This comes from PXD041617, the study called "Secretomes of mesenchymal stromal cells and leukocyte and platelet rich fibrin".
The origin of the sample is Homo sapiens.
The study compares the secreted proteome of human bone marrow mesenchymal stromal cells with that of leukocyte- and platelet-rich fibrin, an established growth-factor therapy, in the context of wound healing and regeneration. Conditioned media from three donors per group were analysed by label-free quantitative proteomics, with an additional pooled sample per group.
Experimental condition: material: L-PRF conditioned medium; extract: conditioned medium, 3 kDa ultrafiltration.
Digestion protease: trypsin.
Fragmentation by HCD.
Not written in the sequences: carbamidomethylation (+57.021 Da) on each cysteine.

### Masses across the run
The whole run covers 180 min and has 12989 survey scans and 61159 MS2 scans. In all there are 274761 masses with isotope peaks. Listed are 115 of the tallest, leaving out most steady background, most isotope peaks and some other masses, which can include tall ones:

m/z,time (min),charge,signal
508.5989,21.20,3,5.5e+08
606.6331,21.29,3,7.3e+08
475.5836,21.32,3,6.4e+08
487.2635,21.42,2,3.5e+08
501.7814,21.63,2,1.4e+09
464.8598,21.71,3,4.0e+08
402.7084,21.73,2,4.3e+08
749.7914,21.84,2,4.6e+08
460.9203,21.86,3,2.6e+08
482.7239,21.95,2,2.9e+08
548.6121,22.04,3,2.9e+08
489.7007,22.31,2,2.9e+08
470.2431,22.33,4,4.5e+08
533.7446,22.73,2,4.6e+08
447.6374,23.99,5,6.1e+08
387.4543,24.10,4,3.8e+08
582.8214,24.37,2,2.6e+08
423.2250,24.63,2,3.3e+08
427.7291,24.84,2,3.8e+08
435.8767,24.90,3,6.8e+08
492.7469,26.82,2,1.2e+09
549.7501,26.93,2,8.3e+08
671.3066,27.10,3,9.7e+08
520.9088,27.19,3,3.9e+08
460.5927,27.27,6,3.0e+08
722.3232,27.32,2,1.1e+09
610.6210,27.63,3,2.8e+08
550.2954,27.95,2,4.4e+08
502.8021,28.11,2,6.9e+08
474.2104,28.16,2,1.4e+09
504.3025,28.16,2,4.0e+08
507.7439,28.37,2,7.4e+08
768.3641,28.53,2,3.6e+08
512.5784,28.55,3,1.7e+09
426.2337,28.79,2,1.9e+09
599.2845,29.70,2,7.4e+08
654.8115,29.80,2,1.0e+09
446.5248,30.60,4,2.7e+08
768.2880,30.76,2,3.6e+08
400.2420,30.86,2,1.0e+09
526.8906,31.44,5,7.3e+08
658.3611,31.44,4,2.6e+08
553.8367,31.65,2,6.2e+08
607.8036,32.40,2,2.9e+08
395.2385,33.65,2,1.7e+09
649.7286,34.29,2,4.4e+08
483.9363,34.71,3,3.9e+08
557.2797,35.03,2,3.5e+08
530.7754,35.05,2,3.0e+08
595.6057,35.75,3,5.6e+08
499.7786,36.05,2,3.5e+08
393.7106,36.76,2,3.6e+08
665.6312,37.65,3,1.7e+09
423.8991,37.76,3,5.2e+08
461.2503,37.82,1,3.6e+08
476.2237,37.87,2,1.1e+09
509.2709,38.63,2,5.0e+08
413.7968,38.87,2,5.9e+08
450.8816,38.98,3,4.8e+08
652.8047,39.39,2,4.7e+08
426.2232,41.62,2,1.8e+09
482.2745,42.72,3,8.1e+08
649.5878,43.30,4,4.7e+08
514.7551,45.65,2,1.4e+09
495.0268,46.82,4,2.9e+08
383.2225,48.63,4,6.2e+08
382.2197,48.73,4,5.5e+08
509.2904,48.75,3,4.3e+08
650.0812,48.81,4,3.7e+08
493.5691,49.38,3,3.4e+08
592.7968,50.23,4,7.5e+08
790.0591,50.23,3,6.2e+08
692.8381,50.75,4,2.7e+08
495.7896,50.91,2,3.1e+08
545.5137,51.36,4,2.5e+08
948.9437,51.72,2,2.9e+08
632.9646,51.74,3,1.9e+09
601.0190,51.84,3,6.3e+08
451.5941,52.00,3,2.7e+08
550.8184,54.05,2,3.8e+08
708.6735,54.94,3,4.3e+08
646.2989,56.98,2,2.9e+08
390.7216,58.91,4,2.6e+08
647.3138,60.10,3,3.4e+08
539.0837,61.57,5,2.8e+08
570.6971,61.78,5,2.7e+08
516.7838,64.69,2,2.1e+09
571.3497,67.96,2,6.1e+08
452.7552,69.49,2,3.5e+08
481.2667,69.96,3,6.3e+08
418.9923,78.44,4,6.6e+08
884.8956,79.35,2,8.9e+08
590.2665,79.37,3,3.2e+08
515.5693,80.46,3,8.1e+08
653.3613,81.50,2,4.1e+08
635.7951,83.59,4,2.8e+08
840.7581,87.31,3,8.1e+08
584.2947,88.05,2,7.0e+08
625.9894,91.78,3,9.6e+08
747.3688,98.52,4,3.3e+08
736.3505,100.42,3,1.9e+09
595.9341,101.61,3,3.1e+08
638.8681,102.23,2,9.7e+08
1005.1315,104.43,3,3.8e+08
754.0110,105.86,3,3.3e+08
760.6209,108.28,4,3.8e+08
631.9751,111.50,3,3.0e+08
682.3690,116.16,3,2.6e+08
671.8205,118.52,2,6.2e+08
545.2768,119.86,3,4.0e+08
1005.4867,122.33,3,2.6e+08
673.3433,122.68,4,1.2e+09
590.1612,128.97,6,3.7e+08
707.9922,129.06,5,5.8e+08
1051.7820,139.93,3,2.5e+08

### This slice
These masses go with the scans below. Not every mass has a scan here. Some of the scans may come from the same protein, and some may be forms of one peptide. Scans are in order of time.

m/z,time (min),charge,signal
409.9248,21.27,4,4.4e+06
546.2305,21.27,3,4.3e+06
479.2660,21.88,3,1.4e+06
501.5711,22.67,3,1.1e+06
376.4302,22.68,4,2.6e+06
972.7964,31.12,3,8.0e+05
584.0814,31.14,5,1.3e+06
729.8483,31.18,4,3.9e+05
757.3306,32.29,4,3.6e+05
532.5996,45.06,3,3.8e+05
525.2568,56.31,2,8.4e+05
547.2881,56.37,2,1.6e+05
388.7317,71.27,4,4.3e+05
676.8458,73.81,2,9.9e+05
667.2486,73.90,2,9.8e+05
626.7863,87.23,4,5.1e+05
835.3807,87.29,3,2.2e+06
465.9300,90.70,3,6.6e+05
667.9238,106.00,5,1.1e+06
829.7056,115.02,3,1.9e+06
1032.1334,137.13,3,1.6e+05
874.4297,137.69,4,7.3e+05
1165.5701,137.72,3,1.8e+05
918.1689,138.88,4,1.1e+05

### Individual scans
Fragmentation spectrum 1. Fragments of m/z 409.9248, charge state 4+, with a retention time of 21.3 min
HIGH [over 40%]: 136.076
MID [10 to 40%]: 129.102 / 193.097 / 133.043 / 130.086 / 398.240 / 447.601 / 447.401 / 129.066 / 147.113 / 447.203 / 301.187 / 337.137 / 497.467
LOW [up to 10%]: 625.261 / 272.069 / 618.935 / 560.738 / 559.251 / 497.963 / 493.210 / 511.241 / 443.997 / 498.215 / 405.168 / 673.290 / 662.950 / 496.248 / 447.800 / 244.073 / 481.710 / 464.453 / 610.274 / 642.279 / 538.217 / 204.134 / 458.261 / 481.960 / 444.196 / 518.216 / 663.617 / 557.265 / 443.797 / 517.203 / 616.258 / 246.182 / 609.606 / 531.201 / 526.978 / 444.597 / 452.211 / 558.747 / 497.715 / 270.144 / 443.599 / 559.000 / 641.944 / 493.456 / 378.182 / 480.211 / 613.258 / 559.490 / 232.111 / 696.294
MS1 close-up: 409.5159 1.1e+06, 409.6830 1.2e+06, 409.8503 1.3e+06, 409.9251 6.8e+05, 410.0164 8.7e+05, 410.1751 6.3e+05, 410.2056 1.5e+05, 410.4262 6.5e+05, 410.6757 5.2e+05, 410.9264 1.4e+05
Ions assigned:
| m/z | ion |
|---|---|
| 147.113 | y1 +K |
| 204.134 | y2 +G |
| 301.187 | y3 +P |
| 398.240 | y4 +P |
| 452.211 | y8^2 |
| 560.738 | y10^2 +GC |
| 625.261 | y11^2 +E |
| 517.203 | b4 |
| 129.102 | y1-H2O |
| 130.086 | y1-NH3 |
| 616.258 | y11-H2O^2 |
| 272.069 | b2-NH3 |
| 531.201 | b9-H2O^2 |
| 133.043 | imm C(cam) |
Possible sequences:
#1 QCVEGCHAHCPPGK (almost certain)
Protein: von Willebrand factor (VWF, P04275)

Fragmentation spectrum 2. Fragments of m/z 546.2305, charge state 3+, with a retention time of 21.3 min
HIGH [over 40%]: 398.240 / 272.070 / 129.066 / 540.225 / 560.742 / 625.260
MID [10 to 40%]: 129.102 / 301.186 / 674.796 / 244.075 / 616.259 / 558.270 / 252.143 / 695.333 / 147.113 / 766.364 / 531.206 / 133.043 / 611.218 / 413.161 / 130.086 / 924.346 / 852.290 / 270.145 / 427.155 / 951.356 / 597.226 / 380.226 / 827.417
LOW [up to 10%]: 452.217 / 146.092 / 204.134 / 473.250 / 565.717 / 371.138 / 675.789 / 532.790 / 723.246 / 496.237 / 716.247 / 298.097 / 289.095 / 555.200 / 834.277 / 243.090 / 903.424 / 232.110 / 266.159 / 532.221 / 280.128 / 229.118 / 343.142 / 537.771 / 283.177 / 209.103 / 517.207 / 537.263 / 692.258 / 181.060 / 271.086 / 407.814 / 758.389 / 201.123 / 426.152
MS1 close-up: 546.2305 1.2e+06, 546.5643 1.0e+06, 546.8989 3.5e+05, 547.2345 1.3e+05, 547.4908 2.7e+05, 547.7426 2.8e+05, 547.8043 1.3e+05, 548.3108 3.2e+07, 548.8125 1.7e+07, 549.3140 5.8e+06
Same neutral mass as scan 1, at another charge and at about the same time. Shared peaks include that scan's b4, y1, y2, y3, y4, y8^2, y10^2 and y11^2.
Ions assigned:
| m/z | ion |
|---|---|
| 147.113 | y1 +K |
| 204.134 | y2 +G |
| 301.186 | y3 +P |
| 398.240 | y4 +P |
| 558.270 | y5 +C |
| 695.333 | y6 +H |
| 766.364 | y7 +A |
| 903.424 | y8 +H |
| 452.217 | y8^2 |
| 560.742 | y10^2 +GC |
| 625.260 | y11^2 +E |
| 674.796 | y12^2 +V |
| 289.095 | b2 +QC |
| 517.207 | b4 +VE |
| 129.102 | y1-H2O |
| 130.086 | y1-NH3 |
| 283.177 | y3-H2O |
| 380.226 | y4-H2O |
| 616.259 | y11-H2O^2 |
| 271.086 | b2-H2O |
| 272.070 | b2-NH3 |
| 371.138 | b3-NH3 |
| 716.247 | b6-H2O |
| 427.155 | b7-H2O^2 |
| 924.346 | b8-H2O |
| 531.206 | b9-H2O^2 |
| 611.218 | b10-H2O^2 |
| 540.225 | prec-H2O^3 |
| 201.123 | internal VE-CO |
| 209.103 | internal HA |
| 229.118 | internal VE |
| 298.097 | internal CH |
| 426.152 | internal GCHA |
| 133.043 | imm C(cam) |
Possible sequences:
#1 QCVEGCHAHCPPGK (almost certain)
Protein: von Willebrand factor (VWF, P04275)

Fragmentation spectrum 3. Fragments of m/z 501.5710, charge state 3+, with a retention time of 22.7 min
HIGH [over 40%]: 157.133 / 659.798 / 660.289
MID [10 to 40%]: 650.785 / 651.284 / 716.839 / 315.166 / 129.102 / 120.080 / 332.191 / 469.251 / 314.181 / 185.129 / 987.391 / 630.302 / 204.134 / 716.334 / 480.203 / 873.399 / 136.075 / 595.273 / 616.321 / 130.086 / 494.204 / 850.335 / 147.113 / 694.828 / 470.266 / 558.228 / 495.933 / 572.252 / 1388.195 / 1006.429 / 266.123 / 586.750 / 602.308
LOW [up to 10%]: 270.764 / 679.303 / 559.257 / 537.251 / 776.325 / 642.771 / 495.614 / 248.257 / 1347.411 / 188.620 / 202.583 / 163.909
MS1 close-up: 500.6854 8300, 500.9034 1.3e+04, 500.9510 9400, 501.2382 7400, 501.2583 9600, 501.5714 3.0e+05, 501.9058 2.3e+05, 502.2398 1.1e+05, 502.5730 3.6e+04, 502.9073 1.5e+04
Ions assigned:
| m/z | ion |
|---|---|
| 147.113 | y1 +K |
| 204.134 | y2 +G |
| 332.191 | y3 +Q |
| 469.251 | y4 +H |
| 616.321 | y5 +F |
| 873.399 | y7 +PC |
| 595.273 | y9^2 +RC |
| 659.798 | y10^2 +E |
| 716.334 | y11^2 +L |
| 185.129 | b2 +AL |
| 470.266 | b4 +ER |
| 630.302 | b5 +C |
| 129.102 | y1-H2O |
| 130.086 | y1-NH3 |
| 314.181 | y3-H2O |
| 315.166 | y3-NH3 |
| 586.750 | y9-NH3^2 |
| 650.785 | y10-H2O^2 |
| 651.284 | y10-NH3^2 |
| 157.133 | a2 |
| 602.308 | a5 |
| 266.123 | internal HQ |
| 120.080 | imm F |
| 716.839 | y11^2 M+1 |
Possible sequences:
#1 ALERCPCFHQGK (almost certain)
Protein: von Willebrand factor (VWF, P04275)

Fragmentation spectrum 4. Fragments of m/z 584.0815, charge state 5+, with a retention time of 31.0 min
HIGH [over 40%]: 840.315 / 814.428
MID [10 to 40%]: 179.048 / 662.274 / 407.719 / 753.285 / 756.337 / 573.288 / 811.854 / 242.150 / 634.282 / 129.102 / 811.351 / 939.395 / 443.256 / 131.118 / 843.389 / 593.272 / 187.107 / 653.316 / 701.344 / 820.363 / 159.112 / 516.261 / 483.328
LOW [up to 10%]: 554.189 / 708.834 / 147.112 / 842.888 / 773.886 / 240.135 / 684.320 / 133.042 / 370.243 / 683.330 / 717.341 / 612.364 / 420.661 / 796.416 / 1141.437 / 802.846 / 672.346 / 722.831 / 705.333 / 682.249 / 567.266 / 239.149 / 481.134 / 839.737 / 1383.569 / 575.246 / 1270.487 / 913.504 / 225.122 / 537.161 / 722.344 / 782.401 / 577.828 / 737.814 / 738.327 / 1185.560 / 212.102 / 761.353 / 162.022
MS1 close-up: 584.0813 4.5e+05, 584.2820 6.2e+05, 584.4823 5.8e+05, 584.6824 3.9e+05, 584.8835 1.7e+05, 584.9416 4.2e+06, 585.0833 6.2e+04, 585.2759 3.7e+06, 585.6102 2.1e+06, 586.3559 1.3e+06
Ions assigned:
| m/z | ion |
|---|---|
| 147.112 | y1 +K |
| 1185.560 | y10 |
| 593.272 | y10^2 |
| 737.814 | y13^2 +DSS |
| 842.888 | y15^2 +PL |
| 187.107 | b2 +VS |
| 567.266 | b10^2 |
| 129.102 | y1-H2O |
| 159.112 | a2 |
| 133.042 | imm C(cam) |
| 843.389 | y15^2 M+1 |
Possible sequences:
#1 VSSQCADTRKVPLDSSPATCHNNIMK (about even)
Protein: von Willebrand factor (VWF, P04275), if the peptide is right

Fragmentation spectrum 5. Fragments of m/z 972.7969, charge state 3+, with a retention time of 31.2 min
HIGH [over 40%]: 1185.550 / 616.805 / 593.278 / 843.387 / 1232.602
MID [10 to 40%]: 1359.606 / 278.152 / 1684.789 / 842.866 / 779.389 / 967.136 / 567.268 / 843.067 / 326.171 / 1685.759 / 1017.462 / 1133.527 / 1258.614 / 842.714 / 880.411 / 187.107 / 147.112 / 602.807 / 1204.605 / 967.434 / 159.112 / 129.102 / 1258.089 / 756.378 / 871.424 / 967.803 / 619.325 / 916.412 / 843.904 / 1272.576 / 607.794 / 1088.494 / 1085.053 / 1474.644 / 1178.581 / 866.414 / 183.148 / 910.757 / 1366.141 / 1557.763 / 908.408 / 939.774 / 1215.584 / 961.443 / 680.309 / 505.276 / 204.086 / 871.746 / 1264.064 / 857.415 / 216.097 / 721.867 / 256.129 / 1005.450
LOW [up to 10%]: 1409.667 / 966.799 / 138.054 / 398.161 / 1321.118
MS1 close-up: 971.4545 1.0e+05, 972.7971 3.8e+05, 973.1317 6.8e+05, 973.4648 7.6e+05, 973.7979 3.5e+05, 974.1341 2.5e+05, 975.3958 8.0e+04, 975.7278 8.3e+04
Ions assigned:
| m/z | ion |
|---|---|
| 147.112 | y1 +K |
| 278.152 | y2 +M |
| 505.276 | y4 +NI |
| 619.325 | y5 +N |
| 756.378 | y6 +H |
| 916.412 | y7 +C |
| 1017.462 | y8 +T |
| 1088.494 | y9 +A |
| 1185.550 | y10 +P |
| 593.278 | y10^2 |
| 1272.576 | y11 +S |
| 1359.606 | y12 +S |
| 680.309 | y12^2 |
| 1474.644 | y13 +D |
| 1684.789 | y15 +PL |
| 1085.053 | y19^2 |
| 1258.089 | y22^2 +CAD |
| 910.757 | y24^3 +SQ |
| 939.774 | y25^3 +S |
| 187.107 | b2 +VS |
| 1005.450 | b9 |
| 1133.527 | b10 +K |
| 567.268 | b10^2 |
| 1232.602 | b11 +V |
| 616.805 | b11^2 |
| 721.867 | b13^2 +PL |
| 1557.763 | b14 +D |
| 779.389 | b14^2 |
| 866.414 | b16^2 +SS |
| 129.102 | y1-H2O |
| 256.129 | b3-H2O |
| 1215.584 | b11-NH3 |
| 607.794 | b11-H2O^2 |
| 857.415 | b16-H2O^2 |
| 159.112 | a2 |
| 1204.605 | a11 |
| 966.799 | prec-H2O^3 |
| 967.136 | prec-NH3^3 |
| 216.097 | internal SQ |
| 326.171 | internal PLD |
Possible sequences:
#1 VSSQCADTRKVPLDSSPATCHNNIMK (almost certain)
Protein: von Willebrand factor (VWF, P04275)

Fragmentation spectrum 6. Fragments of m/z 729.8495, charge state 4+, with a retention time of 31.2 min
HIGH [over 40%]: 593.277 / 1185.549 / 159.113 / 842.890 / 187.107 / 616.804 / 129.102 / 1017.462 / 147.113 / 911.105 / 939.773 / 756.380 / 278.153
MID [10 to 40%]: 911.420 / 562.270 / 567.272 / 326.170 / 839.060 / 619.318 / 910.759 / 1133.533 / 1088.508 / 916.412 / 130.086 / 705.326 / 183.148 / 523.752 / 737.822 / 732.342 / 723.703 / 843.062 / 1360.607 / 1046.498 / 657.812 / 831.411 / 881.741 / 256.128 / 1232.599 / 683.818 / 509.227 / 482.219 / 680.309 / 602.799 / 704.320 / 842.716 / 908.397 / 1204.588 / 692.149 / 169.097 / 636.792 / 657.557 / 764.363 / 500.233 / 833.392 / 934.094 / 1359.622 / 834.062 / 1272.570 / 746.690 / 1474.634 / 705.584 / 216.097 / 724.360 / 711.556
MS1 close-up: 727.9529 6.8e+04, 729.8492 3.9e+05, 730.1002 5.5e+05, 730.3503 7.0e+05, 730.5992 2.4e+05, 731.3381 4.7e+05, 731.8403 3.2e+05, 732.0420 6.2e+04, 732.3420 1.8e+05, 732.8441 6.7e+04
The same neutral mass as scan 5, at another charge and at about the same time. Recurring here: scan 5's y10, y10^2, y11, y12, y12^2, y13, y24^3 and y25^3.
Ions assigned:
| m/z | ion |
|---|---|
| 147.113 | y1 +K |
| 278.153 | y2 +M |
| 619.318 | y5 +NNI |
| 756.380 | y6 +H |
| 916.412 | y7 +C |
| 1017.462 | y8 +T |
| 509.227 | y8^2 |
| 1088.508 | y9 +A |
| 1185.549 | y10 +P |
| 593.277 | y10^2 |
| 1272.570 | y11 +S |
| 636.792 | y11^2 |
| 1359.622 | y12 +S |
| 680.309 | y12^2 |
| 1474.634 | y13 +D |
| 737.822 | y13^2 |
| 842.890 | y15^2 +PL |
| 562.270 | y15^3 |
| 723.703 | y19^3 |
| 839.060 | y22^3 +CAD |
| 881.741 | y23^3 +Q |
| 910.759 | y24^3 +S |
| 939.773 | y25^3 +S |
| 187.107 | b2 +VS |
| 1133.533 | b10 |
| 567.272 | b10^2 |
| 1232.599 | b11 +V |
| 616.804 | b11^2 |
| 842.716 | b23^3 |
| 129.102 | y1-H2O |
| 130.086 | y1-NH3 |
| 500.233 | y8-H2O^2 |
| 169.097 | b2-H2O |
| 256.128 | b3-H2O |
| 159.113 | a2 |
| 216.097 | internal SQ |
| 326.170 | internal PLD |
Possible sequences:
#1 VSSQCADTRKVPLDSSPATCHNNIMK (almost certain)
Protein: von Willebrand factor (VWF, P04275)

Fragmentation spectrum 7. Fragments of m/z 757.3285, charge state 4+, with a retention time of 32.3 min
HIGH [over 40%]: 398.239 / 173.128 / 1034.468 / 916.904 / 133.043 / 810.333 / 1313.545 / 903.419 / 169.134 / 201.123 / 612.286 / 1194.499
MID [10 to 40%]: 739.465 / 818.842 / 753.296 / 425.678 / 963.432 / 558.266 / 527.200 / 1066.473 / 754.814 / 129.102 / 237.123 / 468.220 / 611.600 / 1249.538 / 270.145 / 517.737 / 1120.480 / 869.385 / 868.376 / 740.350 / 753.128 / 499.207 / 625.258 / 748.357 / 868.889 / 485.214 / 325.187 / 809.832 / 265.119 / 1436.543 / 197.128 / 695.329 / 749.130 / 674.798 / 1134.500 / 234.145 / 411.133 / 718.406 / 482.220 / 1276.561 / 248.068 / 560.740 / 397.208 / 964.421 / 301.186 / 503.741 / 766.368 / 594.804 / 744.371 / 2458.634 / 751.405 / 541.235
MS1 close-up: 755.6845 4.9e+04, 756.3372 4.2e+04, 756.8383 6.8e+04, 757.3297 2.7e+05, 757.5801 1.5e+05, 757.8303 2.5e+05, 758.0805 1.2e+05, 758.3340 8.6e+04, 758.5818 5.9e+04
Compared with scan 1, this peptide measures about 1389.61 Da heavier. Shared peaks include scan 1's y3, y4, y10^2 and y11^2.
Ions assigned:
| m/z | ion |
|---|---|
| 301.186 | y3 +PGK |
| 398.239 | y4 +P |
| 558.266 | y5 +C |
| 695.329 | y6 +H |
| 766.368 | y7 +A |
| 903.419 | y8 +H |
| 1120.480 | y10 +GC |
| 560.740 | y10^2 |
| 625.258 | y11^2 +E |
| 674.798 | y12^2 +V |
| 754.814 | y13^2 +C |
| 818.842 | y14^2 +Q |
| 868.376 | y15^2 +V |
| 916.904 | y16^2 +P |
| 611.600 | y16^3 |
| 527.200 | b4 |
| 753.296 | b6 +PE |
| 425.678 | b7^2 +P |
| 963.432 | b8 +L |
| 482.220 | b8^2 |
| 1034.468 | b9 +A |
| 517.737 | b9^2 |
| 1194.499 | b10 +C |
| 129.102 | y1-H2O |
| 541.235 | y5-NH3 |
| 809.832 | y14-H2O^2 |
| 810.333 | y14-NH3^2 |
| 499.207 | a4 |
| 169.134 | internal PV-CO |
| 197.128 | internal PV |
| 325.187 | internal PVQ |
| 485.214 | internal CPVQ |
| 133.043 | imm C(cam) |
Possible sequences:
#1 TCQHPEPLACPVQCVEGCHAHCPPGK (almost certain)
Protein: von Willebrand factor (VWF, P04275)

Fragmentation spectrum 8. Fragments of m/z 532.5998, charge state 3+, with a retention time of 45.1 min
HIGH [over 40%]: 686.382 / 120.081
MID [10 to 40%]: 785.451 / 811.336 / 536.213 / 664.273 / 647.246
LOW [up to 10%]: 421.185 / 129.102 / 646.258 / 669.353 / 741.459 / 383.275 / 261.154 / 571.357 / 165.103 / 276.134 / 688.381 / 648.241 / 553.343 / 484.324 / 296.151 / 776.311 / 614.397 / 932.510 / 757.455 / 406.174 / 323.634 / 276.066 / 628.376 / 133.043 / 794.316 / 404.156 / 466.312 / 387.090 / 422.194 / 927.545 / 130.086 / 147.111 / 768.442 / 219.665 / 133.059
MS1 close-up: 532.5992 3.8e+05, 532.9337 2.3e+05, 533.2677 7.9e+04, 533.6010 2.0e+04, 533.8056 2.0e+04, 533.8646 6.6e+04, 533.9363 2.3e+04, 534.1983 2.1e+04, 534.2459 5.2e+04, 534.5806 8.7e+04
Ions assigned:
| m/z | ion |
|---|---|
| 147.111 | y1 +K |
| 261.154 | y2 +N |
| 421.185 | y3 +C |
| 536.213 | y4 +D |
| 664.273 | y5 +Q |
| 811.336 | y6 +F |
| 406.174 | y6^2 |
| 383.275 | b3 +RIL |
| 484.324 | b4 +T |
| 571.357 | b5 +S |
| 686.382 | b6 +D |
| 785.451 | b7 +V |
| 932.510 | b8 +F |
| 129.102 | y1-H2O |
| 130.086 | y1-NH3 |
| 404.156 | y3-NH3 |
| 646.258 | y5-H2O |
| 647.246 | y5-NH3 |
| 323.634 | y5-H2O^2 |
| 794.316 | y6-NH3 |
| 466.312 | b4-H2O |
| 553.343 | b5-H2O |
| 669.353 | b6-NH3 |
| 757.455 | a7 |
| 276.066 | internal DC |
| 276.134 | internal FQ |
| 120.081 | imm F |
| 133.043 | imm C(cam) |
Possible sequences:
#1 RILTSDVFQDCNK (almost certain)
Protein: von Willebrand factor (VWF, P04275)

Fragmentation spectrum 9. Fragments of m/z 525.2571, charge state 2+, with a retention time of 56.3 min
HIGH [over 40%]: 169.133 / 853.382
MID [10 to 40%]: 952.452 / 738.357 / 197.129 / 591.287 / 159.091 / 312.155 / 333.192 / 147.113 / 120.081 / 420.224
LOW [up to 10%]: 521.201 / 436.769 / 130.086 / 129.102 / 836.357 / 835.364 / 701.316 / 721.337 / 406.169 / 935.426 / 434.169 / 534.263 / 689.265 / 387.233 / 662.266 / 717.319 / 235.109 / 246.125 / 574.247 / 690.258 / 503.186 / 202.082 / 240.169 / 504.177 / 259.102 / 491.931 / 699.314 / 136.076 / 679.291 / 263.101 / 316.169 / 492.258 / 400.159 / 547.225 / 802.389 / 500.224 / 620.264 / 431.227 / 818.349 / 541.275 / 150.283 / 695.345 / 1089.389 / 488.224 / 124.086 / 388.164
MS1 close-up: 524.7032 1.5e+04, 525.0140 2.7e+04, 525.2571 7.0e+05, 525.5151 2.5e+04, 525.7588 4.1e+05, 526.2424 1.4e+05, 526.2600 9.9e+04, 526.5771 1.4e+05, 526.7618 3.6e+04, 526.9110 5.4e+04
Ions assigned:
| m/z | ion |
|---|---|
| 147.113 | y1 +K |
| 333.192 | y2 +W |
| 420.224 | y3 +S |
| 534.263 | y4 +N |
| 591.287 | y5 +G |
| 738.357 | y6 +F |
| 853.382 | y7 +D |
| 952.452 | y8 +V |
| 197.129 | b2 +PV |
| 312.155 | b3 +D |
| 717.319 | b7 |
| 129.102 | y1-H2O |
| 130.086 | y1-NH3 |
| 316.169 | y2-NH3 |
| 835.364 | y7-H2O |
| 836.357 | y7-NH3 |
| 935.426 | y8-NH3 |
| 699.314 | b7-H2O |
| 169.133 | a2 |
| 202.082 | internal NS |
| 235.109 | internal DF-CO |
| 259.102 | internal GNS |
| 263.101 | internal DF |
| 388.164 | internal NSW |
| 406.169 | internal FGNS |
| 434.169 | internal DFGN |
| 120.081 | imm F |
| 159.091 | imm W |
Possible sequences:
#1 PVDFGNSWK (almost certain)
Protein: von Willebrand factor (VWF, P04275)

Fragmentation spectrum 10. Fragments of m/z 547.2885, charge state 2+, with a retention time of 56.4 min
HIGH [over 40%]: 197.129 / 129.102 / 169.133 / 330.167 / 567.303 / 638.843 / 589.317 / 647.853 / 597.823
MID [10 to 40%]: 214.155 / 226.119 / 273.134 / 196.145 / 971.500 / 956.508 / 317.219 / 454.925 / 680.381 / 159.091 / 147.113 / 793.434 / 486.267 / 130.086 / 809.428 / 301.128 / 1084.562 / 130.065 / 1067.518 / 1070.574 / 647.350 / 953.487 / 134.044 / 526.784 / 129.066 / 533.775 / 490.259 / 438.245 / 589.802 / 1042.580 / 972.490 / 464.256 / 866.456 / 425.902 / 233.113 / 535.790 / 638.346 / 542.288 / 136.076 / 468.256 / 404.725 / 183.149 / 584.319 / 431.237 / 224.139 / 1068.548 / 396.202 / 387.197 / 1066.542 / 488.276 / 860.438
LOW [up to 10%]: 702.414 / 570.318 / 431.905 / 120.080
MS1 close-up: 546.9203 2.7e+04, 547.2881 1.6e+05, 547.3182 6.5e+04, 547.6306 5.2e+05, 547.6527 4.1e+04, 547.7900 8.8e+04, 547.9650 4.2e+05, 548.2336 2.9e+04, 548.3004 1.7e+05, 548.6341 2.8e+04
Ions assigned:
| m/z | ion |
|---|---|
| 147.113 | y1 +K |
| 317.219 | y3 +GL |
| 793.434 | y7 |
| 956.508 | y8 +Y |
| 301.128 | b2 +HY |
| 129.102 | y1-H2O |
| 130.086 | y1-NH3 |
| 396.202 | b3-H2O |
| 273.134 | a2 |
| 120.080 | imm F |
| 136.076 | imm Y |
Possible sequences:
#1 HYLTFDGLK (more likely than not)
Protein: von Willebrand factor (VWF, P04275), if the peptide is right

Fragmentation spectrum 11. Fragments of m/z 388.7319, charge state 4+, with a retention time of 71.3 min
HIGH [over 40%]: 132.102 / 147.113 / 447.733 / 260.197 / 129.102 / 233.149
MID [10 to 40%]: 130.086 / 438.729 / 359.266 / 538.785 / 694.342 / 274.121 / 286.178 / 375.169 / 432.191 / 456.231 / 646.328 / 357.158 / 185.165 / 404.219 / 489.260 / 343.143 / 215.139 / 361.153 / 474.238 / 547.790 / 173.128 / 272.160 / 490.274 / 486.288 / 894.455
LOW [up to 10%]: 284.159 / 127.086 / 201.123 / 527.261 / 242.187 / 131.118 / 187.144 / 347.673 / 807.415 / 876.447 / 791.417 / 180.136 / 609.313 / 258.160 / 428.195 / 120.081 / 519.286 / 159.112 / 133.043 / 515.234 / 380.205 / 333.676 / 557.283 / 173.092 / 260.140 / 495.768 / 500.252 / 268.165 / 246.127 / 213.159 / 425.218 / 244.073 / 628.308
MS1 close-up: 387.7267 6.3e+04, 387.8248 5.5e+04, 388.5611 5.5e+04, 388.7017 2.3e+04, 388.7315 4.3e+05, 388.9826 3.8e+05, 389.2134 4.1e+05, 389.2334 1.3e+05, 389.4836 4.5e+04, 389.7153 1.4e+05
Ions assigned:
| m/z | ion |
|---|---|
| 147.113 | y1 +K |
| 260.197 | y2 +L |
| 359.266 | y3 +V |
| 180.136 | y3^2 |
| 557.283 | b4 |
| 694.342 | b5 +H |
| 347.673 | b5^2 |
| 404.219 | b6^2 +L |
| 894.455 | b7 +S |
| 447.733 | b7^2 |
| 547.790 | b9^2 +IS |
| 129.102 | y1-H2O |
| 130.086 | y1-NH3 |
| 242.187 | y2-H2O |
| 876.447 | b7-H2O |
| 438.729 | b7-H2O^2 |
| 538.785 | b9-H2O^2 |
| 258.160 | a2 |
| 268.165 | internal SVV-H2O |
| 286.178 | internal SVV |
Possible sequences:
#1 VWDRHLSISVVLK (almost certain)
Protein: von Willebrand factor (VWF, P04275)

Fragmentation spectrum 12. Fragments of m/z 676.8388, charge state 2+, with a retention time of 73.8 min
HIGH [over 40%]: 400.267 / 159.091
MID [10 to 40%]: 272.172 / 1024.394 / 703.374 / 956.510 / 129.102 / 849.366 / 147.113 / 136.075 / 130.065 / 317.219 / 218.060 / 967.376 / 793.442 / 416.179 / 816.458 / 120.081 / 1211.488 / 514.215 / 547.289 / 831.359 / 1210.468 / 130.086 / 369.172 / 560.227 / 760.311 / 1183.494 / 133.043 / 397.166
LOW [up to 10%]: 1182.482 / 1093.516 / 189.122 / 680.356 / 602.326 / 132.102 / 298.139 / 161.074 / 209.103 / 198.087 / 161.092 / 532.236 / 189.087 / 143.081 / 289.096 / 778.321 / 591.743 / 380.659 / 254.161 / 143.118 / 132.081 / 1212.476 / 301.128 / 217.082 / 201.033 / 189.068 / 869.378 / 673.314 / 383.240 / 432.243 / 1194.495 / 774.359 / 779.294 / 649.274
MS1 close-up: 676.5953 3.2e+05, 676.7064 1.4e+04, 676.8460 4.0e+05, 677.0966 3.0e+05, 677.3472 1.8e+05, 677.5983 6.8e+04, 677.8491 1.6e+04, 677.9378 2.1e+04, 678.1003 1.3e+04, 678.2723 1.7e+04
Ions assigned:
| m/z | ion |
|---|---|
| 147.113 | y1 +K |
| 317.219 | y3 +GL |
| 432.243 | y4 +D |
| 680.356 | y6 +TF |
| 793.442 | y7 +L |
| 956.510 | y8 +Y |
| 547.289 | y9^2 +H |
| 189.068 | b2 +GM |
| 397.166 | b4 +AH |
| 560.227 | b5 +Y |
| 673.314 | b6 +L |
| 774.359 | b7 +T |
| 129.102 | y1-H2O |
| 130.086 | y1-NH3 |
| 161.074 | a2 |
| 369.172 | a4 |
| 532.236 | a5 |
| 120.081 | imm F |
| 136.075 | imm Y |
Possible sequences:
#1 GMAHYLTFDGLK (almost certain)
Protein: von Willebrand factor (VWF, P04275)

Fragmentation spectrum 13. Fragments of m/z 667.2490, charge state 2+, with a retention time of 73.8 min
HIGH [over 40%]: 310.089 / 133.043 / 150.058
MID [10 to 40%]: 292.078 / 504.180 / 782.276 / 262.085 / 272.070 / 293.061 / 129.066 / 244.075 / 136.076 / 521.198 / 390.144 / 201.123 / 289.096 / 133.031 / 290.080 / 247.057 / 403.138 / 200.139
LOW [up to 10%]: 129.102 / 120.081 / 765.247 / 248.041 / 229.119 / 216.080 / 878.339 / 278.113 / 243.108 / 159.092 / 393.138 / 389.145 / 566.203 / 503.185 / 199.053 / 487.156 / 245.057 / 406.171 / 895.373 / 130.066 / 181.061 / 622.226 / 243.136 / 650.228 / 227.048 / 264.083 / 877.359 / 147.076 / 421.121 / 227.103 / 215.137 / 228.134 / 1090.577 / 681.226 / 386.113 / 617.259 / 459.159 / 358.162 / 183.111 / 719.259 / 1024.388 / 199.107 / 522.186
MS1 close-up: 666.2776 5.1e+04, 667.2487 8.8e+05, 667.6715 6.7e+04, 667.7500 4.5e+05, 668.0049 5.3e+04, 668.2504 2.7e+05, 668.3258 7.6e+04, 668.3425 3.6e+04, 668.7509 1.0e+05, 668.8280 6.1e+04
Ions assigned:
| m/z | ion |
|---|---|
| 150.058 | y1 +M |
| 310.089 | y2 +C |
| 262.085 | b2 +TC |
| 390.144 | b3 +Q |
| 782.276 | b6 +NYD |
| 292.078 | y2-H2O |
| 421.121 | y3-H2O |
| 244.075 | b2-H2O |
| 487.156 | b4-NH3 |
| 650.228 | b5-NH3 |
| 765.247 | b6-NH3 |
| 877.359 | b7-H2O |
| 878.339 | b7-NH3 |
| 358.162 | internal DLE |
| 393.138 | internal NYD |
| 403.138 | internal CQN |
| 406.171 | internal QNY |
| 521.198 | internal QNYD |
| 566.203 | internal CQNY |
| 133.043 | imm C(cam) |
| 136.076 | imm Y |
Possible sequences:
#1 TCQNYDLECM (almost certain)
Protein: von Willebrand factor (VWF, P04275)

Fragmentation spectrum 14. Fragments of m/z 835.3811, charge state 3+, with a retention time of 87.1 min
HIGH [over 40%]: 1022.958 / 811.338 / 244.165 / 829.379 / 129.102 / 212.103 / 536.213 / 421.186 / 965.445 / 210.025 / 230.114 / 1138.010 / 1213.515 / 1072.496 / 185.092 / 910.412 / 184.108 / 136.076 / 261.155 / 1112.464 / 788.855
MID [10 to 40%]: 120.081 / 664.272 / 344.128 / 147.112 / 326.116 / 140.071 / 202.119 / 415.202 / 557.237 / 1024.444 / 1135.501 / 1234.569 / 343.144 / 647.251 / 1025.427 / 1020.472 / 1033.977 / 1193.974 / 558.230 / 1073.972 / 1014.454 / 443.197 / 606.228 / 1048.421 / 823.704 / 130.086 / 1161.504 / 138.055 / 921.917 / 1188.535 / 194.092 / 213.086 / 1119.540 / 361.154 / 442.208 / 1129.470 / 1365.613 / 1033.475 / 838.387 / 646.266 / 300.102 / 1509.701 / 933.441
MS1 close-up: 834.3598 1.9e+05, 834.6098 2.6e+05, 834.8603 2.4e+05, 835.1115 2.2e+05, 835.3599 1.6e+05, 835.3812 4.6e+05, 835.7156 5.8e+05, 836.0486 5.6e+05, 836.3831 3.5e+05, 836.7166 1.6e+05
Compared with scan 8, this peptide measures about 908.34 Da heavier. The peaks in common include that scan's y1, y2, y3, y4, y5 and y6.
Ions assigned:
| m/z | ion |
|---|---|
| 147.112 | y1 +K |
| 261.155 | y2 +N |
| 421.186 | y3 +C |
| 536.213 | y4 +D |
| 664.272 | y5 +Q |
| 811.338 | y6 +F |
| 910.412 | y7 +V |
| 1025.427 | y8 +D |
| 1112.464 | y9 +S |
| 1213.515 | y10 +T |
| 921.917 | y15^2 |
| 965.445 | y16^2 +S |
| 1022.958 | y17^2 +D |
| 1072.496 | y18^2 +V |
| 1138.010 | y19^2 +M |
| 1188.535 | y20^2 +T |
| 230.114 | b2 +QT |
| 361.154 | b3 +M |
| 129.102 | y1-H2O |
| 130.086 | y1-NH3 |
| 646.266 | y5-H2O |
| 647.251 | y5-NH3 |
| 212.103 | b2-H2O |
| 213.086 | b2-NH3 |
| 343.144 | b3-H2O |
| 344.128 | b3-NH3 |
| 442.208 | b4-H2O |
| 443.197 | b4-NH3 |
| 557.237 | b5-H2O |
| 1048.421 | b9-NH3 |
| 1161.504 | b10-NH3 |
| 788.855 | b14-H2O^2 |
| 838.387 | b15-H2O^2 |
| 1033.475 | b18-H2O^2 |
| 202.119 | a2 |
| 829.379 | prec-H2O^3 |
| 120.081 | imm F |
| 1033.977 | b18-H2O^2 M+1 |
Possible sequences:
#1 QTMVDSSCRILTSDVFQDCNK (almost certain)
Protein: von Willebrand factor (VWF, P04275)

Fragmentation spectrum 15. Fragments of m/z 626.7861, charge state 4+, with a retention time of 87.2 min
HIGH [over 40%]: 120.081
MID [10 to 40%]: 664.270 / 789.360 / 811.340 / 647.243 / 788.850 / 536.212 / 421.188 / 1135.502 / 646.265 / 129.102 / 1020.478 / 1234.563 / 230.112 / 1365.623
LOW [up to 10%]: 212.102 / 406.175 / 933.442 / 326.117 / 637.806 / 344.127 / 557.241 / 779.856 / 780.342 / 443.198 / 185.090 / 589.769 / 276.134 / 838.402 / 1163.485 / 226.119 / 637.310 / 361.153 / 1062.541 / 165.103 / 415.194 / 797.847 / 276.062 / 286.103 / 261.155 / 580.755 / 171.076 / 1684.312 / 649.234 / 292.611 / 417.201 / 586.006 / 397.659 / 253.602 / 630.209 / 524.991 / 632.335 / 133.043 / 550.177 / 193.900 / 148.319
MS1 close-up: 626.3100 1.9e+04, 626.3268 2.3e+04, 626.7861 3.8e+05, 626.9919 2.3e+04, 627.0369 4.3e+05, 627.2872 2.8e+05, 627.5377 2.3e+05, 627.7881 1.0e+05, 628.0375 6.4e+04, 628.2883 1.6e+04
Same neutral mass as scan 14, in a different charge state and at about the same time. Recurring here: scan 14's b2, b3, y2, y3, y4, y5 and y6.
Ions assigned:
| m/z | ion |
|---|---|
| 261.155 | y2 +NK |
| 421.188 | y3 +C |
| 536.212 | y4 +D |
| 664.270 | y5 +Q |
| 811.340 | y6 +F |
| 406.175 | y6^2 |
| 230.112 | b2 +QT |
| 361.153 | b3 +M |
| 589.769 | b10^2 |
| 129.102 | y1-H2O |
| 646.265 | y5-H2O |
| 647.243 | y5-NH3 |
| 397.659 | y6-NH3^2 |
| 212.102 | b2-H2O |
| 344.127 | b3-NH3 |
| 443.198 | b4-NH3 |
| 557.241 | b5-H2O |
| 580.755 | b10-H2O^2 |
| 637.310 | b11-H2O^2 |
| 788.850 | b14-H2O^2 |
| 838.402 | b15-H2O^2 |
| 276.062 | internal DC |
| 276.134 | internal FQ |
| 120.081 | imm F |
| 133.043 | imm C(cam) |
| 637.806 | b11-H2O^2 M+1 |
Possible sequences:
#1 QTMVDSSCRILTSDVFQDCNK (highly likely)
Protein: von Willebrand factor (VWF, P04275)

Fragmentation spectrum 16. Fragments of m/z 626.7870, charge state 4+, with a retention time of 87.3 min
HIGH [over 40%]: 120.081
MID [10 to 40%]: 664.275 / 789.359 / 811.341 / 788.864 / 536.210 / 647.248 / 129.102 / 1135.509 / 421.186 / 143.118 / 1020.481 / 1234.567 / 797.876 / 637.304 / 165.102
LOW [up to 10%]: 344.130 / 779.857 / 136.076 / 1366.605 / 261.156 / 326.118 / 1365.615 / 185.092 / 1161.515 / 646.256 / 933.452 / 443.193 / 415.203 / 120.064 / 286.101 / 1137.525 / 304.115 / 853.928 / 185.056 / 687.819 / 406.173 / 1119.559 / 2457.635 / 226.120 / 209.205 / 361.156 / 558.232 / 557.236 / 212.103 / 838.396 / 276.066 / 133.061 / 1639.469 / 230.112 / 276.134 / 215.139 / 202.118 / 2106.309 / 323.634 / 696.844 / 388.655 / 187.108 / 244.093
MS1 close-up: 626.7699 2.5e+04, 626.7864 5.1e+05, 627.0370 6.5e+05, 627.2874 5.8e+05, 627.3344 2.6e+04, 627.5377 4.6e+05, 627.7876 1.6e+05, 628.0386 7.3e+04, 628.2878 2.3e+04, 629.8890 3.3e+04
Same neutral mass as scan 14, in a different charge state and at about the same time. The peaks in common include scan 14's b2, b3, y2, y3, y4, y5 and y6.
Ions assigned:
| m/z | ion |
|---|---|
| 261.156 | y2 +NK |
| 421.186 | y3 +C |
| 536.210 | y4 +D |
| 664.275 | y5 +Q |
| 811.341 | y6 +F |
| 406.173 | y6^2 |
| 230.112 | b2 +QT |
| 361.156 | b3 +M |
| 696.844 | b12^2 |
| 797.876 | b14^2 +SD |
| 129.102 | y1-H2O |
| 646.256 | y5-H2O |
| 647.248 | y5-NH3 |
| 323.634 | y5-H2O^2 |
| 212.103 | b2-H2O |
| 344.130 | b3-NH3 |
| 443.193 | b4-NH3 |
| 557.236 | b5-H2O |
| 558.232 | b5-NH3 |
| 1161.515 | b10-NH3 |
| 637.304 | b11-H2O^2 |
| 687.819 | b12-H2O^2 |
| 788.864 | b14-H2O^2 |
| 789.359 | b14-NH3^2 |
| 838.396 | b15-H2O^2 |
| 202.118 | a2 |
| 215.139 | internal LT |
| 244.093 | internal QD |
| 276.066 | internal DC |
| 276.134 | internal FQ |
| 304.115 | internal TSD |
| 120.081 | imm F |
Possible sequences:
#1 QTMVDSSCRILTSDVFQDCNK (highly likely)
Protein: von Willebrand factor (VWF, P04275)

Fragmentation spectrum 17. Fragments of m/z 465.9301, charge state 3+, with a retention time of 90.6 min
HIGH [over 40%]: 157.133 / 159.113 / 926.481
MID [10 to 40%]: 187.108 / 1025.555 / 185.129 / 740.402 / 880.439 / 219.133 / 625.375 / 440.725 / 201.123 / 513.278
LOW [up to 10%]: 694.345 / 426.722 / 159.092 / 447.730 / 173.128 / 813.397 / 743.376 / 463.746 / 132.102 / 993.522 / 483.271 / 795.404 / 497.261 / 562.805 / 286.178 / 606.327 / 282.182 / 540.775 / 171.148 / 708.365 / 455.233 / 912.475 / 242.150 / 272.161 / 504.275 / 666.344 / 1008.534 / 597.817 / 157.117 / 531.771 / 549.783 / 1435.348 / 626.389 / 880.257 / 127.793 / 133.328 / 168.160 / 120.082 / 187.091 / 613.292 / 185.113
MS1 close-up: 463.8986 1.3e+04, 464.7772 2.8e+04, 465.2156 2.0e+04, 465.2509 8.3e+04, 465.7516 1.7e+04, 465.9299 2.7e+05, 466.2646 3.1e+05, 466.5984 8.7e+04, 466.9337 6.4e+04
Ions assigned:
| m/z | ion |
|---|---|
| 132.102 | y1 +I |
| 219.133 | y2 +S |
| 625.375 | y5 +RHL |
| 740.402 | y6 +D |
| 926.481 | y7 +W |
| 463.746 | y7^2 |
| 1025.555 | y8 +V |
| 513.278 | y8^2 |
| 606.327 | y10^2 +SV |
| 185.129 | b2 +AL |
| 272.161 | b3 +S |
| 201.123 | y2-H2O |
| 455.233 | y7-NH3^2 |
| 1008.534 | y8-NH3 |
| 504.275 | y8-H2O^2 |
| 597.817 | y10-NH3^2 |
| 157.133 | a2 |
| 159.113 | internal SV-CO |
| 187.108 | internal SV |
| 159.092 | imm W |
Possible sequences:
#1 ALSVVWDRHLSI (almost certain)
Protein: von Willebrand factor (VWF, P04275)

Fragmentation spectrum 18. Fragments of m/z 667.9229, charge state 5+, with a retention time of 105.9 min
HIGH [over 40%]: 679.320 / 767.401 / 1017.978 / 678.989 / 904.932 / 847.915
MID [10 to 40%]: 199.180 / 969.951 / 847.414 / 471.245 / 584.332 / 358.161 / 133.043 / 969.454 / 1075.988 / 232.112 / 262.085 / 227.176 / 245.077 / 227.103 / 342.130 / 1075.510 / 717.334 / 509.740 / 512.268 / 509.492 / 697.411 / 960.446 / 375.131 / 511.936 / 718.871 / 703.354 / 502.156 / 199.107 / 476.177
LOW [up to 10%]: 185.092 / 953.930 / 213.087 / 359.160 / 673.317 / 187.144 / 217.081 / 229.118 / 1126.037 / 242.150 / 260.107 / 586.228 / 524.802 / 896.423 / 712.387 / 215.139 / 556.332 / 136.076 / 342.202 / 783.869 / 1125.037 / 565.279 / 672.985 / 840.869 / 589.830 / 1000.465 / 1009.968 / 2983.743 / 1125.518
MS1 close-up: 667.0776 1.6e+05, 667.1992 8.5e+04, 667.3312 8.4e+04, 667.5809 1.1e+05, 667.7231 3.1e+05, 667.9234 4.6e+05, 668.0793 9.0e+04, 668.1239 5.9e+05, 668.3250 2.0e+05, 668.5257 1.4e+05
Ions assigned:
| m/z | ion |
|---|---|
| 524.802 | y10^2 |
| 718.871 | y13^2 +VCE |
| 767.401 | y14^2 +P |
| 511.936 | y14^3 |
| 847.414 | y15^2 +C |
| 565.279 | y15^3 |
| 904.932 | y16^2 +D |
| 969.454 | y17^2 +E |
| 1017.978 | y18^2 +P |
| 678.989 | y18^3 |
| 1075.510 | y19^2 +D |
| 717.334 | y19^3 |
| 1125.037 | y20^2 +V |
| 227.176 | b2 +IL |
| 342.202 | b3 +D |
| 471.245 | b4 +E |
| 584.332 | b5 +L |
| 697.411 | b6 +L |
| 896.423 | y16-NH3^2 |
| 960.446 | y17-H2O^2 |
| 199.180 | a2 |
| 556.332 | a5 |
| 185.092 | internal DP-CO |
| 199.107 | internal PE-CO |
| 213.087 | internal DP |
| 217.081 | internal DE-CO |
| 227.103 | internal PE |
| 229.118 | internal LD |
| 232.112 | internal CV-CO |
| 242.150 | internal LQ |
| 245.077 | internal DE |
| 260.107 | internal CV |
| 262.085 | internal TC |
| 342.130 | internal DPE |
| 358.161 | internal LDE |
| 375.131 | internal CVD |
| 133.043 | imm C(cam) |
| 512.268 | y14^3 M+1 |
| 679.320 | y18^3 M+1 |
| 847.915 | y15^2 M+1 |
| 969.951 | y17^2 M+1 |
Possible sequences:
#1 ILDELLQTCVDPEDCPVCEVAGRRFASGK isolated at M+1 (highly likely)
Protein: von Willebrand factor (VWF, P04275)

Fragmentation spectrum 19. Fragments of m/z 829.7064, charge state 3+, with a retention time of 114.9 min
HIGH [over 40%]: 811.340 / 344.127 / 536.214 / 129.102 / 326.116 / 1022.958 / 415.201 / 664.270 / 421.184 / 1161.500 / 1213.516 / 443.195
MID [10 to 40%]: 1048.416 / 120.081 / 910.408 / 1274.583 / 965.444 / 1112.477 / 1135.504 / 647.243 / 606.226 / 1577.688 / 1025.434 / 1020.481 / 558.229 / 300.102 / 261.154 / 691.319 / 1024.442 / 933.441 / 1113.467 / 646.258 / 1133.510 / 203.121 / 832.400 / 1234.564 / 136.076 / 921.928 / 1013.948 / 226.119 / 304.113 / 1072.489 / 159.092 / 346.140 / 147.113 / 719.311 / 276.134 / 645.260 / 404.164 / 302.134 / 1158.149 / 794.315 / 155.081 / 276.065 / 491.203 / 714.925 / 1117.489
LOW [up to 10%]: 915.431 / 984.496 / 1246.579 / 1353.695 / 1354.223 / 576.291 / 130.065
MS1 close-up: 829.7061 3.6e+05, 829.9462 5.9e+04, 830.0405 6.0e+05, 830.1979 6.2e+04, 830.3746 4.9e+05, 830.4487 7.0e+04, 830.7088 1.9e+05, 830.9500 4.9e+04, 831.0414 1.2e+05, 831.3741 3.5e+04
Against scan 15, the neutral mass is about 17.02 Da lighter. The peaks in common include scan 15's y2, y3, y4, y5 and y6. Shifted by that mass: that scan's b3 to 344.127.
Ions assigned:
| m/z | ion |
|---|---|
| 147.113 | y1 +K |
| 261.154 | y2 +N |
| 421.184 | y3 +C |
| 536.214 | y4 +D |
| 664.270 | y5 +Q |
| 811.340 | y6 +F |
| 910.408 | y7 +V |
| 1025.434 | y8 +D |
| 1112.477 | y9 +S |
| 1213.516 | y10 +T |
| 921.928 | y15^2 |
| 965.444 | y16^2 +S |
| 1022.958 | y17^2 +D |
| 1072.489 | y18^2 +V |
| 344.127 | b3 +(-17.03)-QTM |
| 443.195 | b4 +V |
| 558.229 | b5 +D |
| 645.260 | b6 +S |
| 1048.416 | b9 +SCR |
| 1161.500 | b10 +I |
| 1274.583 | b11 +L |
| 1577.688 | b14 +TSD |
| 129.102 | y1-H2O |
| 404.164 | y3-NH3 |
| 646.258 | y5-H2O |
| 647.243 | y5-NH3 |
| 794.315 | y6-NH3 |
| 1013.948 | y17-H2O^2 |
| 326.116 | b3-H2O |
| 415.201 | a4 |
| 1133.510 | a10 |
| 276.065 | internal DC |
| 276.134 | internal FQ |
| 302.134 | internal VDS |
| 304.113 | internal TSD |
| 346.140 | internal MVD |
| 491.203 | internal SSCR |
| 120.081 | imm F |
Possible sequences:
#1 (-17.03)-QTMVDSSCRILTSDVFQDCNK (almost certain)
Protein: von Willebrand factor (VWF, P04275)

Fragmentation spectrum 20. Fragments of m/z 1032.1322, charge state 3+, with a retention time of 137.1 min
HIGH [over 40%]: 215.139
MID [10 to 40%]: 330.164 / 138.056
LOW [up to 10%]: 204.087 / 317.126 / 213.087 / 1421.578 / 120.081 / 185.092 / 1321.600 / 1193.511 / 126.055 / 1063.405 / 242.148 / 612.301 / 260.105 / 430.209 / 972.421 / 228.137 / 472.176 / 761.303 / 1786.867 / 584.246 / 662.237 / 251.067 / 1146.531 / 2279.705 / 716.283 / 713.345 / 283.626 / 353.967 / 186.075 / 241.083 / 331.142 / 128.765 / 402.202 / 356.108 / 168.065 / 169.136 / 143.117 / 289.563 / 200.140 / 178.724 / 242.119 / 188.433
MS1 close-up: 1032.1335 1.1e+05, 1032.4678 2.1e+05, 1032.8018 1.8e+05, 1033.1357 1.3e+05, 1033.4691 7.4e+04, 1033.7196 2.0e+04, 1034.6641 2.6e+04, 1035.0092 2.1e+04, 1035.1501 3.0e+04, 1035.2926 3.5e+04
Ions assigned:
| m/z | ion |
|---|---|
| 215.139 | y2 +PV |
| 330.164 | y3 +D |
| 260.105 | b2 +VC |
| 317.126 | b3 +G |
| 430.209 | b4 +L |
| 761.303 | b7 +CGN |
| 1193.511 | b11 |
| 185.092 | internal DP-CO |
| 213.087 | internal DP |
| 242.148 | internal IQ |
| 331.142 | internal CGL |
| 472.176 | internal QNND |
| 120.081 | imm F |
Possible sequences:
#1 VCGLCGNFDGIQNNDLTSSNLQVEEDPV (highly likely)
Protein: von Willebrand factor (VWF, P04275)

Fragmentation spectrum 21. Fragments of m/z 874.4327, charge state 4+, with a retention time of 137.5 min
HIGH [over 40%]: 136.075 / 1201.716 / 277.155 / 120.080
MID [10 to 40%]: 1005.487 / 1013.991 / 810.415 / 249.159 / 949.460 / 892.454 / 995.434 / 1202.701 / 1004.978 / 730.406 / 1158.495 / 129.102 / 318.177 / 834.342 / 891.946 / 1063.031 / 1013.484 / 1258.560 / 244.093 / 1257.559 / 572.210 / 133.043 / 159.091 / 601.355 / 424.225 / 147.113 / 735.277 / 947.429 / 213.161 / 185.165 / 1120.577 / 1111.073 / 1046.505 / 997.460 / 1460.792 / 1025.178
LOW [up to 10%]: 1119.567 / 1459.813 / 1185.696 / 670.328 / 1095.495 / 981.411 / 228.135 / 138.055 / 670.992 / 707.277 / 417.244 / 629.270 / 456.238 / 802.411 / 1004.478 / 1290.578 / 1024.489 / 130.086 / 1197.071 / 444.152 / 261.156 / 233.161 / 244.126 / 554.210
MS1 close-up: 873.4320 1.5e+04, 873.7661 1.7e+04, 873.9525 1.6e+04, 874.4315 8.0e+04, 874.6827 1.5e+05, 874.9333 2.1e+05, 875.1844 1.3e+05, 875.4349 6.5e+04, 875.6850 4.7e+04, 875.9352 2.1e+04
Ions assigned:
| m/z | ion |
|---|---|
| 147.113 | y1 +K |
| 261.156 | y2 +N |
| 318.177 | y3 +G |
| 417.244 | y4 +V |
| 1201.716 | y11 |
| 601.355 | y11^2 |
| 1459.813 | y14 +GSN |
| 730.406 | y14^2 |
| 810.415 | y15^2 +C |
| 891.946 | y16^2 +Y |
| 949.460 | y17^2 +D |
| 1013.484 | y18^2 +Q |
| 1063.031 | y19^2 +V |
| 1119.567 | y20^2 +L |
| 1024.489 | y27^3 |
| 277.155 | b2 +YL |
| 424.225 | b3 +F |
| 995.434 | b8 |
| 1158.495 | b9 +Y |
| 1257.559 | b10 +V |
| 129.102 | y1-H2O |
| 130.086 | y1-NH3 |
| 244.126 | y2-NH3 |
| 1004.478 | y18-H2O^2 |
| 1004.978 | y18-NH3^2 |
| 1111.073 | y20-NH3^2 |
| 249.159 | a2 |
| 185.165 | internal VL-CO |
| 213.161 | internal VL |
| 228.135 | internal VQ |
| 244.093 | internal QD |
| 444.152 | internal PGEC |
| 572.210 | internal PGECQ |
| 735.277 | internal PGECQY |
| 120.080 | imm F |
| 133.043 | imm C(cam) |
| 136.075 | imm Y |
| 892.454 | y16^2 M+1 |
| 1005.487 | y18-NH3^2 M+1 |
| 1013.991 | y18^2 M+1 |
| 1258.560 | b10 M+1 |
Possible sequences:
#1 YLFPGECQYVLVQDYCGSNPGTFRILVGNK (almost certain)
Protein: von Willebrand factor (VWF, P04275)

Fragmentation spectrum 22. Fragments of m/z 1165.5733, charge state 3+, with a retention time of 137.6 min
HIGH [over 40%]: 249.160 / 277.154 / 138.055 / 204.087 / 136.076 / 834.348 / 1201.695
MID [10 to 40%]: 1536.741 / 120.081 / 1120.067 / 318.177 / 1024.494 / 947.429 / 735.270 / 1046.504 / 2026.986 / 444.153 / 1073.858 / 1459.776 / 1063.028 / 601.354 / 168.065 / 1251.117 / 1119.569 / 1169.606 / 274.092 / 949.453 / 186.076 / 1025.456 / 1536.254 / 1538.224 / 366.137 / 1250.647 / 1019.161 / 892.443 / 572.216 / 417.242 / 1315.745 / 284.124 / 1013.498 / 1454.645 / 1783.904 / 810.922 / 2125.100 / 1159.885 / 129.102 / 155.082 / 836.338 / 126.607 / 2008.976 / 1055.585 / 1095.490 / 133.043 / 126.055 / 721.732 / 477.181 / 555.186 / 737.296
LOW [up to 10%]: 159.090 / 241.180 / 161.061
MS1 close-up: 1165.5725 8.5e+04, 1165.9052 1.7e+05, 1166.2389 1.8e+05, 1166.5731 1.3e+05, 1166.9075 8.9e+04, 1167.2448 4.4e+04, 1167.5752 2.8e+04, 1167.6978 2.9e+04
Same neutral mass as scan 21, at another charge and at about the same time. The peaks in common include scan 21's y4, y11, y11^2, y17^2, y18^2, y19^2, y20^2 and y27^3.
Ions assigned:
| m/z | ion |
|---|---|
| 318.177 | y3 +GNK |
| 417.242 | y4 +V |
| 1201.695 | y11 |
| 601.354 | y11^2 |
| 1315.745 | y12 +N |
| 1459.776 | y14 +GS |
| 949.453 | y17^2 +DYC |
| 1013.498 | y18^2 +Q |
| 1063.028 | y19^2 +V |
| 1119.569 | y20^2 +L |
| 1250.647 | y22^2 +YV |
| 1536.254 | y27^2 |
| 1024.494 | y27^3 |
| 277.154 | b2 +YL |
| 129.102 | y1-H2O |
| 2008.976 | y18-NH3 |
| 249.160 | a2 |
| 1159.885 | prec-NH3^3 |
| 284.124 | internal PGE |
| 444.153 | internal PGEC |
| 572.216 | internal PGECQ |
| 120.081 | imm F |
| 133.043 | imm C(cam) |
| 136.076 | imm Y |
| 1120.067 | y20^2 M+1 |
Possible sequences:
#1 YLFPGECQYVLVQDYCGSNPGTFRILVGNK (highly likely)
Protein: von Willebrand factor (VWF, P04275)

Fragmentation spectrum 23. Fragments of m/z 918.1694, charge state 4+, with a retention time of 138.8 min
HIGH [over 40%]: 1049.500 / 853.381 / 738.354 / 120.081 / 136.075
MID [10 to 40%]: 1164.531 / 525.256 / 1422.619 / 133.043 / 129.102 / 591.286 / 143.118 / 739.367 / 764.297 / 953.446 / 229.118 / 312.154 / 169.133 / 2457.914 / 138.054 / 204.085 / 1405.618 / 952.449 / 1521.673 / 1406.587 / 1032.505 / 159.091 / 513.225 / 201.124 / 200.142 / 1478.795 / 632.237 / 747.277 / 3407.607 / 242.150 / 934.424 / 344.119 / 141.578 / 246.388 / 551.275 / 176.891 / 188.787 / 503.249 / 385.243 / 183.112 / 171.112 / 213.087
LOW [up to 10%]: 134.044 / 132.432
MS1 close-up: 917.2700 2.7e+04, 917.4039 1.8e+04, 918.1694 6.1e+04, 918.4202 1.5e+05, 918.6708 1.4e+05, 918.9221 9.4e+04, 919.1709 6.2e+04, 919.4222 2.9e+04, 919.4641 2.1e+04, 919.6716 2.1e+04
Against scan 9, this peptide measures about 2620.15 Da heavier. The peaks in common include scan 9's y5, y6, y7 and y8.
Ions assigned:
| m/z | ion |
|---|---|
| 591.286 | y5 |
| 738.354 | y6 +F |
| 853.381 | y7 +D |
| 952.449 | y8 +V |
| 1049.500 | y9 +P |
| 525.256 | y9^2 |
| 1164.531 | y10 +D |
| 1422.619 | y12 +EE |
| 1521.673 | y13 +V |
| 171.112 | b2 +GL |
| 764.297 | b7 |
| 129.102 | y1-H2O |
| 747.277 | b7-NH3 |
| 143.118 | a2 |
| 201.124 | internal DL-CO |
| 213.087 | internal DP |
| 229.118 | internal DL |
| 242.150 | internal IQ |
| 312.154 | internal DPV |
| 344.119 | internal NND |
| 120.081 | imm F |
| 133.043 | imm C(cam) |
| 159.091 | imm W |
| 134.044 | imm C(cam) M+1 |
| 953.446 | y8 M+1 |
Possible sequences:
#1 GLCGNFDGIQNNDLTSSNLQVEEDPVDFGNSWK (highly likely)
Protein: von Willebrand factor (VWF, P04275)

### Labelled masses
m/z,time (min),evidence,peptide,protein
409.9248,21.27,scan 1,QCVEGCHAHCPPGK,VWF
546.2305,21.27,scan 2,QCVEGCHAHCPPGK,VWF
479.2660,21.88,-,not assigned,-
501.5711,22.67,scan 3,ALERCPCFHQGK,VWF
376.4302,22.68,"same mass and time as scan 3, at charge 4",ALERCPCFHQGK,VWF
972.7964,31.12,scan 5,VSSQCADTRKVPLDSSPATCHNNIMK,VWF
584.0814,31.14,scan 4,VSSQCADTRKVPLDSSPATCHNNIMK (uncertain),"VWF, if the peptide is right"
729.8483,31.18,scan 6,VSSQCADTRKVPLDSSPATCHNNIMK,VWF
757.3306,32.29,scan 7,TCQHPEPLACPVQCVEGCHAHCPPGK,VWF
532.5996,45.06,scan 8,RILTSDVFQDCNK,VWF
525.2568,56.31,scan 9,PVDFGNSWK,VWF
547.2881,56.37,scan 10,HYLTFDGLK (uncertain),"VWF, if the peptide is right"
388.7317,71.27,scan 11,VWDRHLSISVVLK,VWF
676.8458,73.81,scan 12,GMAHYLTFDGLK,VWF
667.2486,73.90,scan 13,TCQNYDLECM,VWF
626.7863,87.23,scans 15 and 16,QTMVDSSCRILTSDVFQDCNK,VWF
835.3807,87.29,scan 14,QTMVDSSCRILTSDVFQDCNK,VWF
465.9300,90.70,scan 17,ALSVVWDRHLSI,VWF
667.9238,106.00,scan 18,ILDELLQTCVDPEDCPVCEVAGRRFASGK isolated at M+1,VWF
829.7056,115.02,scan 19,(-17.03)-QTMVDSSCRILTSDVFQDCNK,VWF
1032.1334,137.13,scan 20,VCGLCGNFDGIQNNDLTSSNLQVEEDPV,VWF
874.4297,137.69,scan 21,YLFPGECQYVLVQDYCGSNPGTFRILVGNK,VWF
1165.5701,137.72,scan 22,YLFPGECQYVLVQDYCGSNPGTFRILVGNK,VWF
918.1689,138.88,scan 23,GLCGNFDGIQNNDLTSSNLQVEEDPVDFGNSWK,VWF

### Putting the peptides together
- Scans 1, 2, 3, 5, 6, 7, 8, 9, 11, 12, 13, 14, 15, 16, 17, 18, 19, 20, 21, 22 and 23: 15 peptides of von Willebrand factor (VWF, P04275). These scans cover residues 791-800, 823-834, 871-912, 969-985, 992-1073 and 1156-1210 of its 2813 residues. Scans 4 and 10 may belong here too.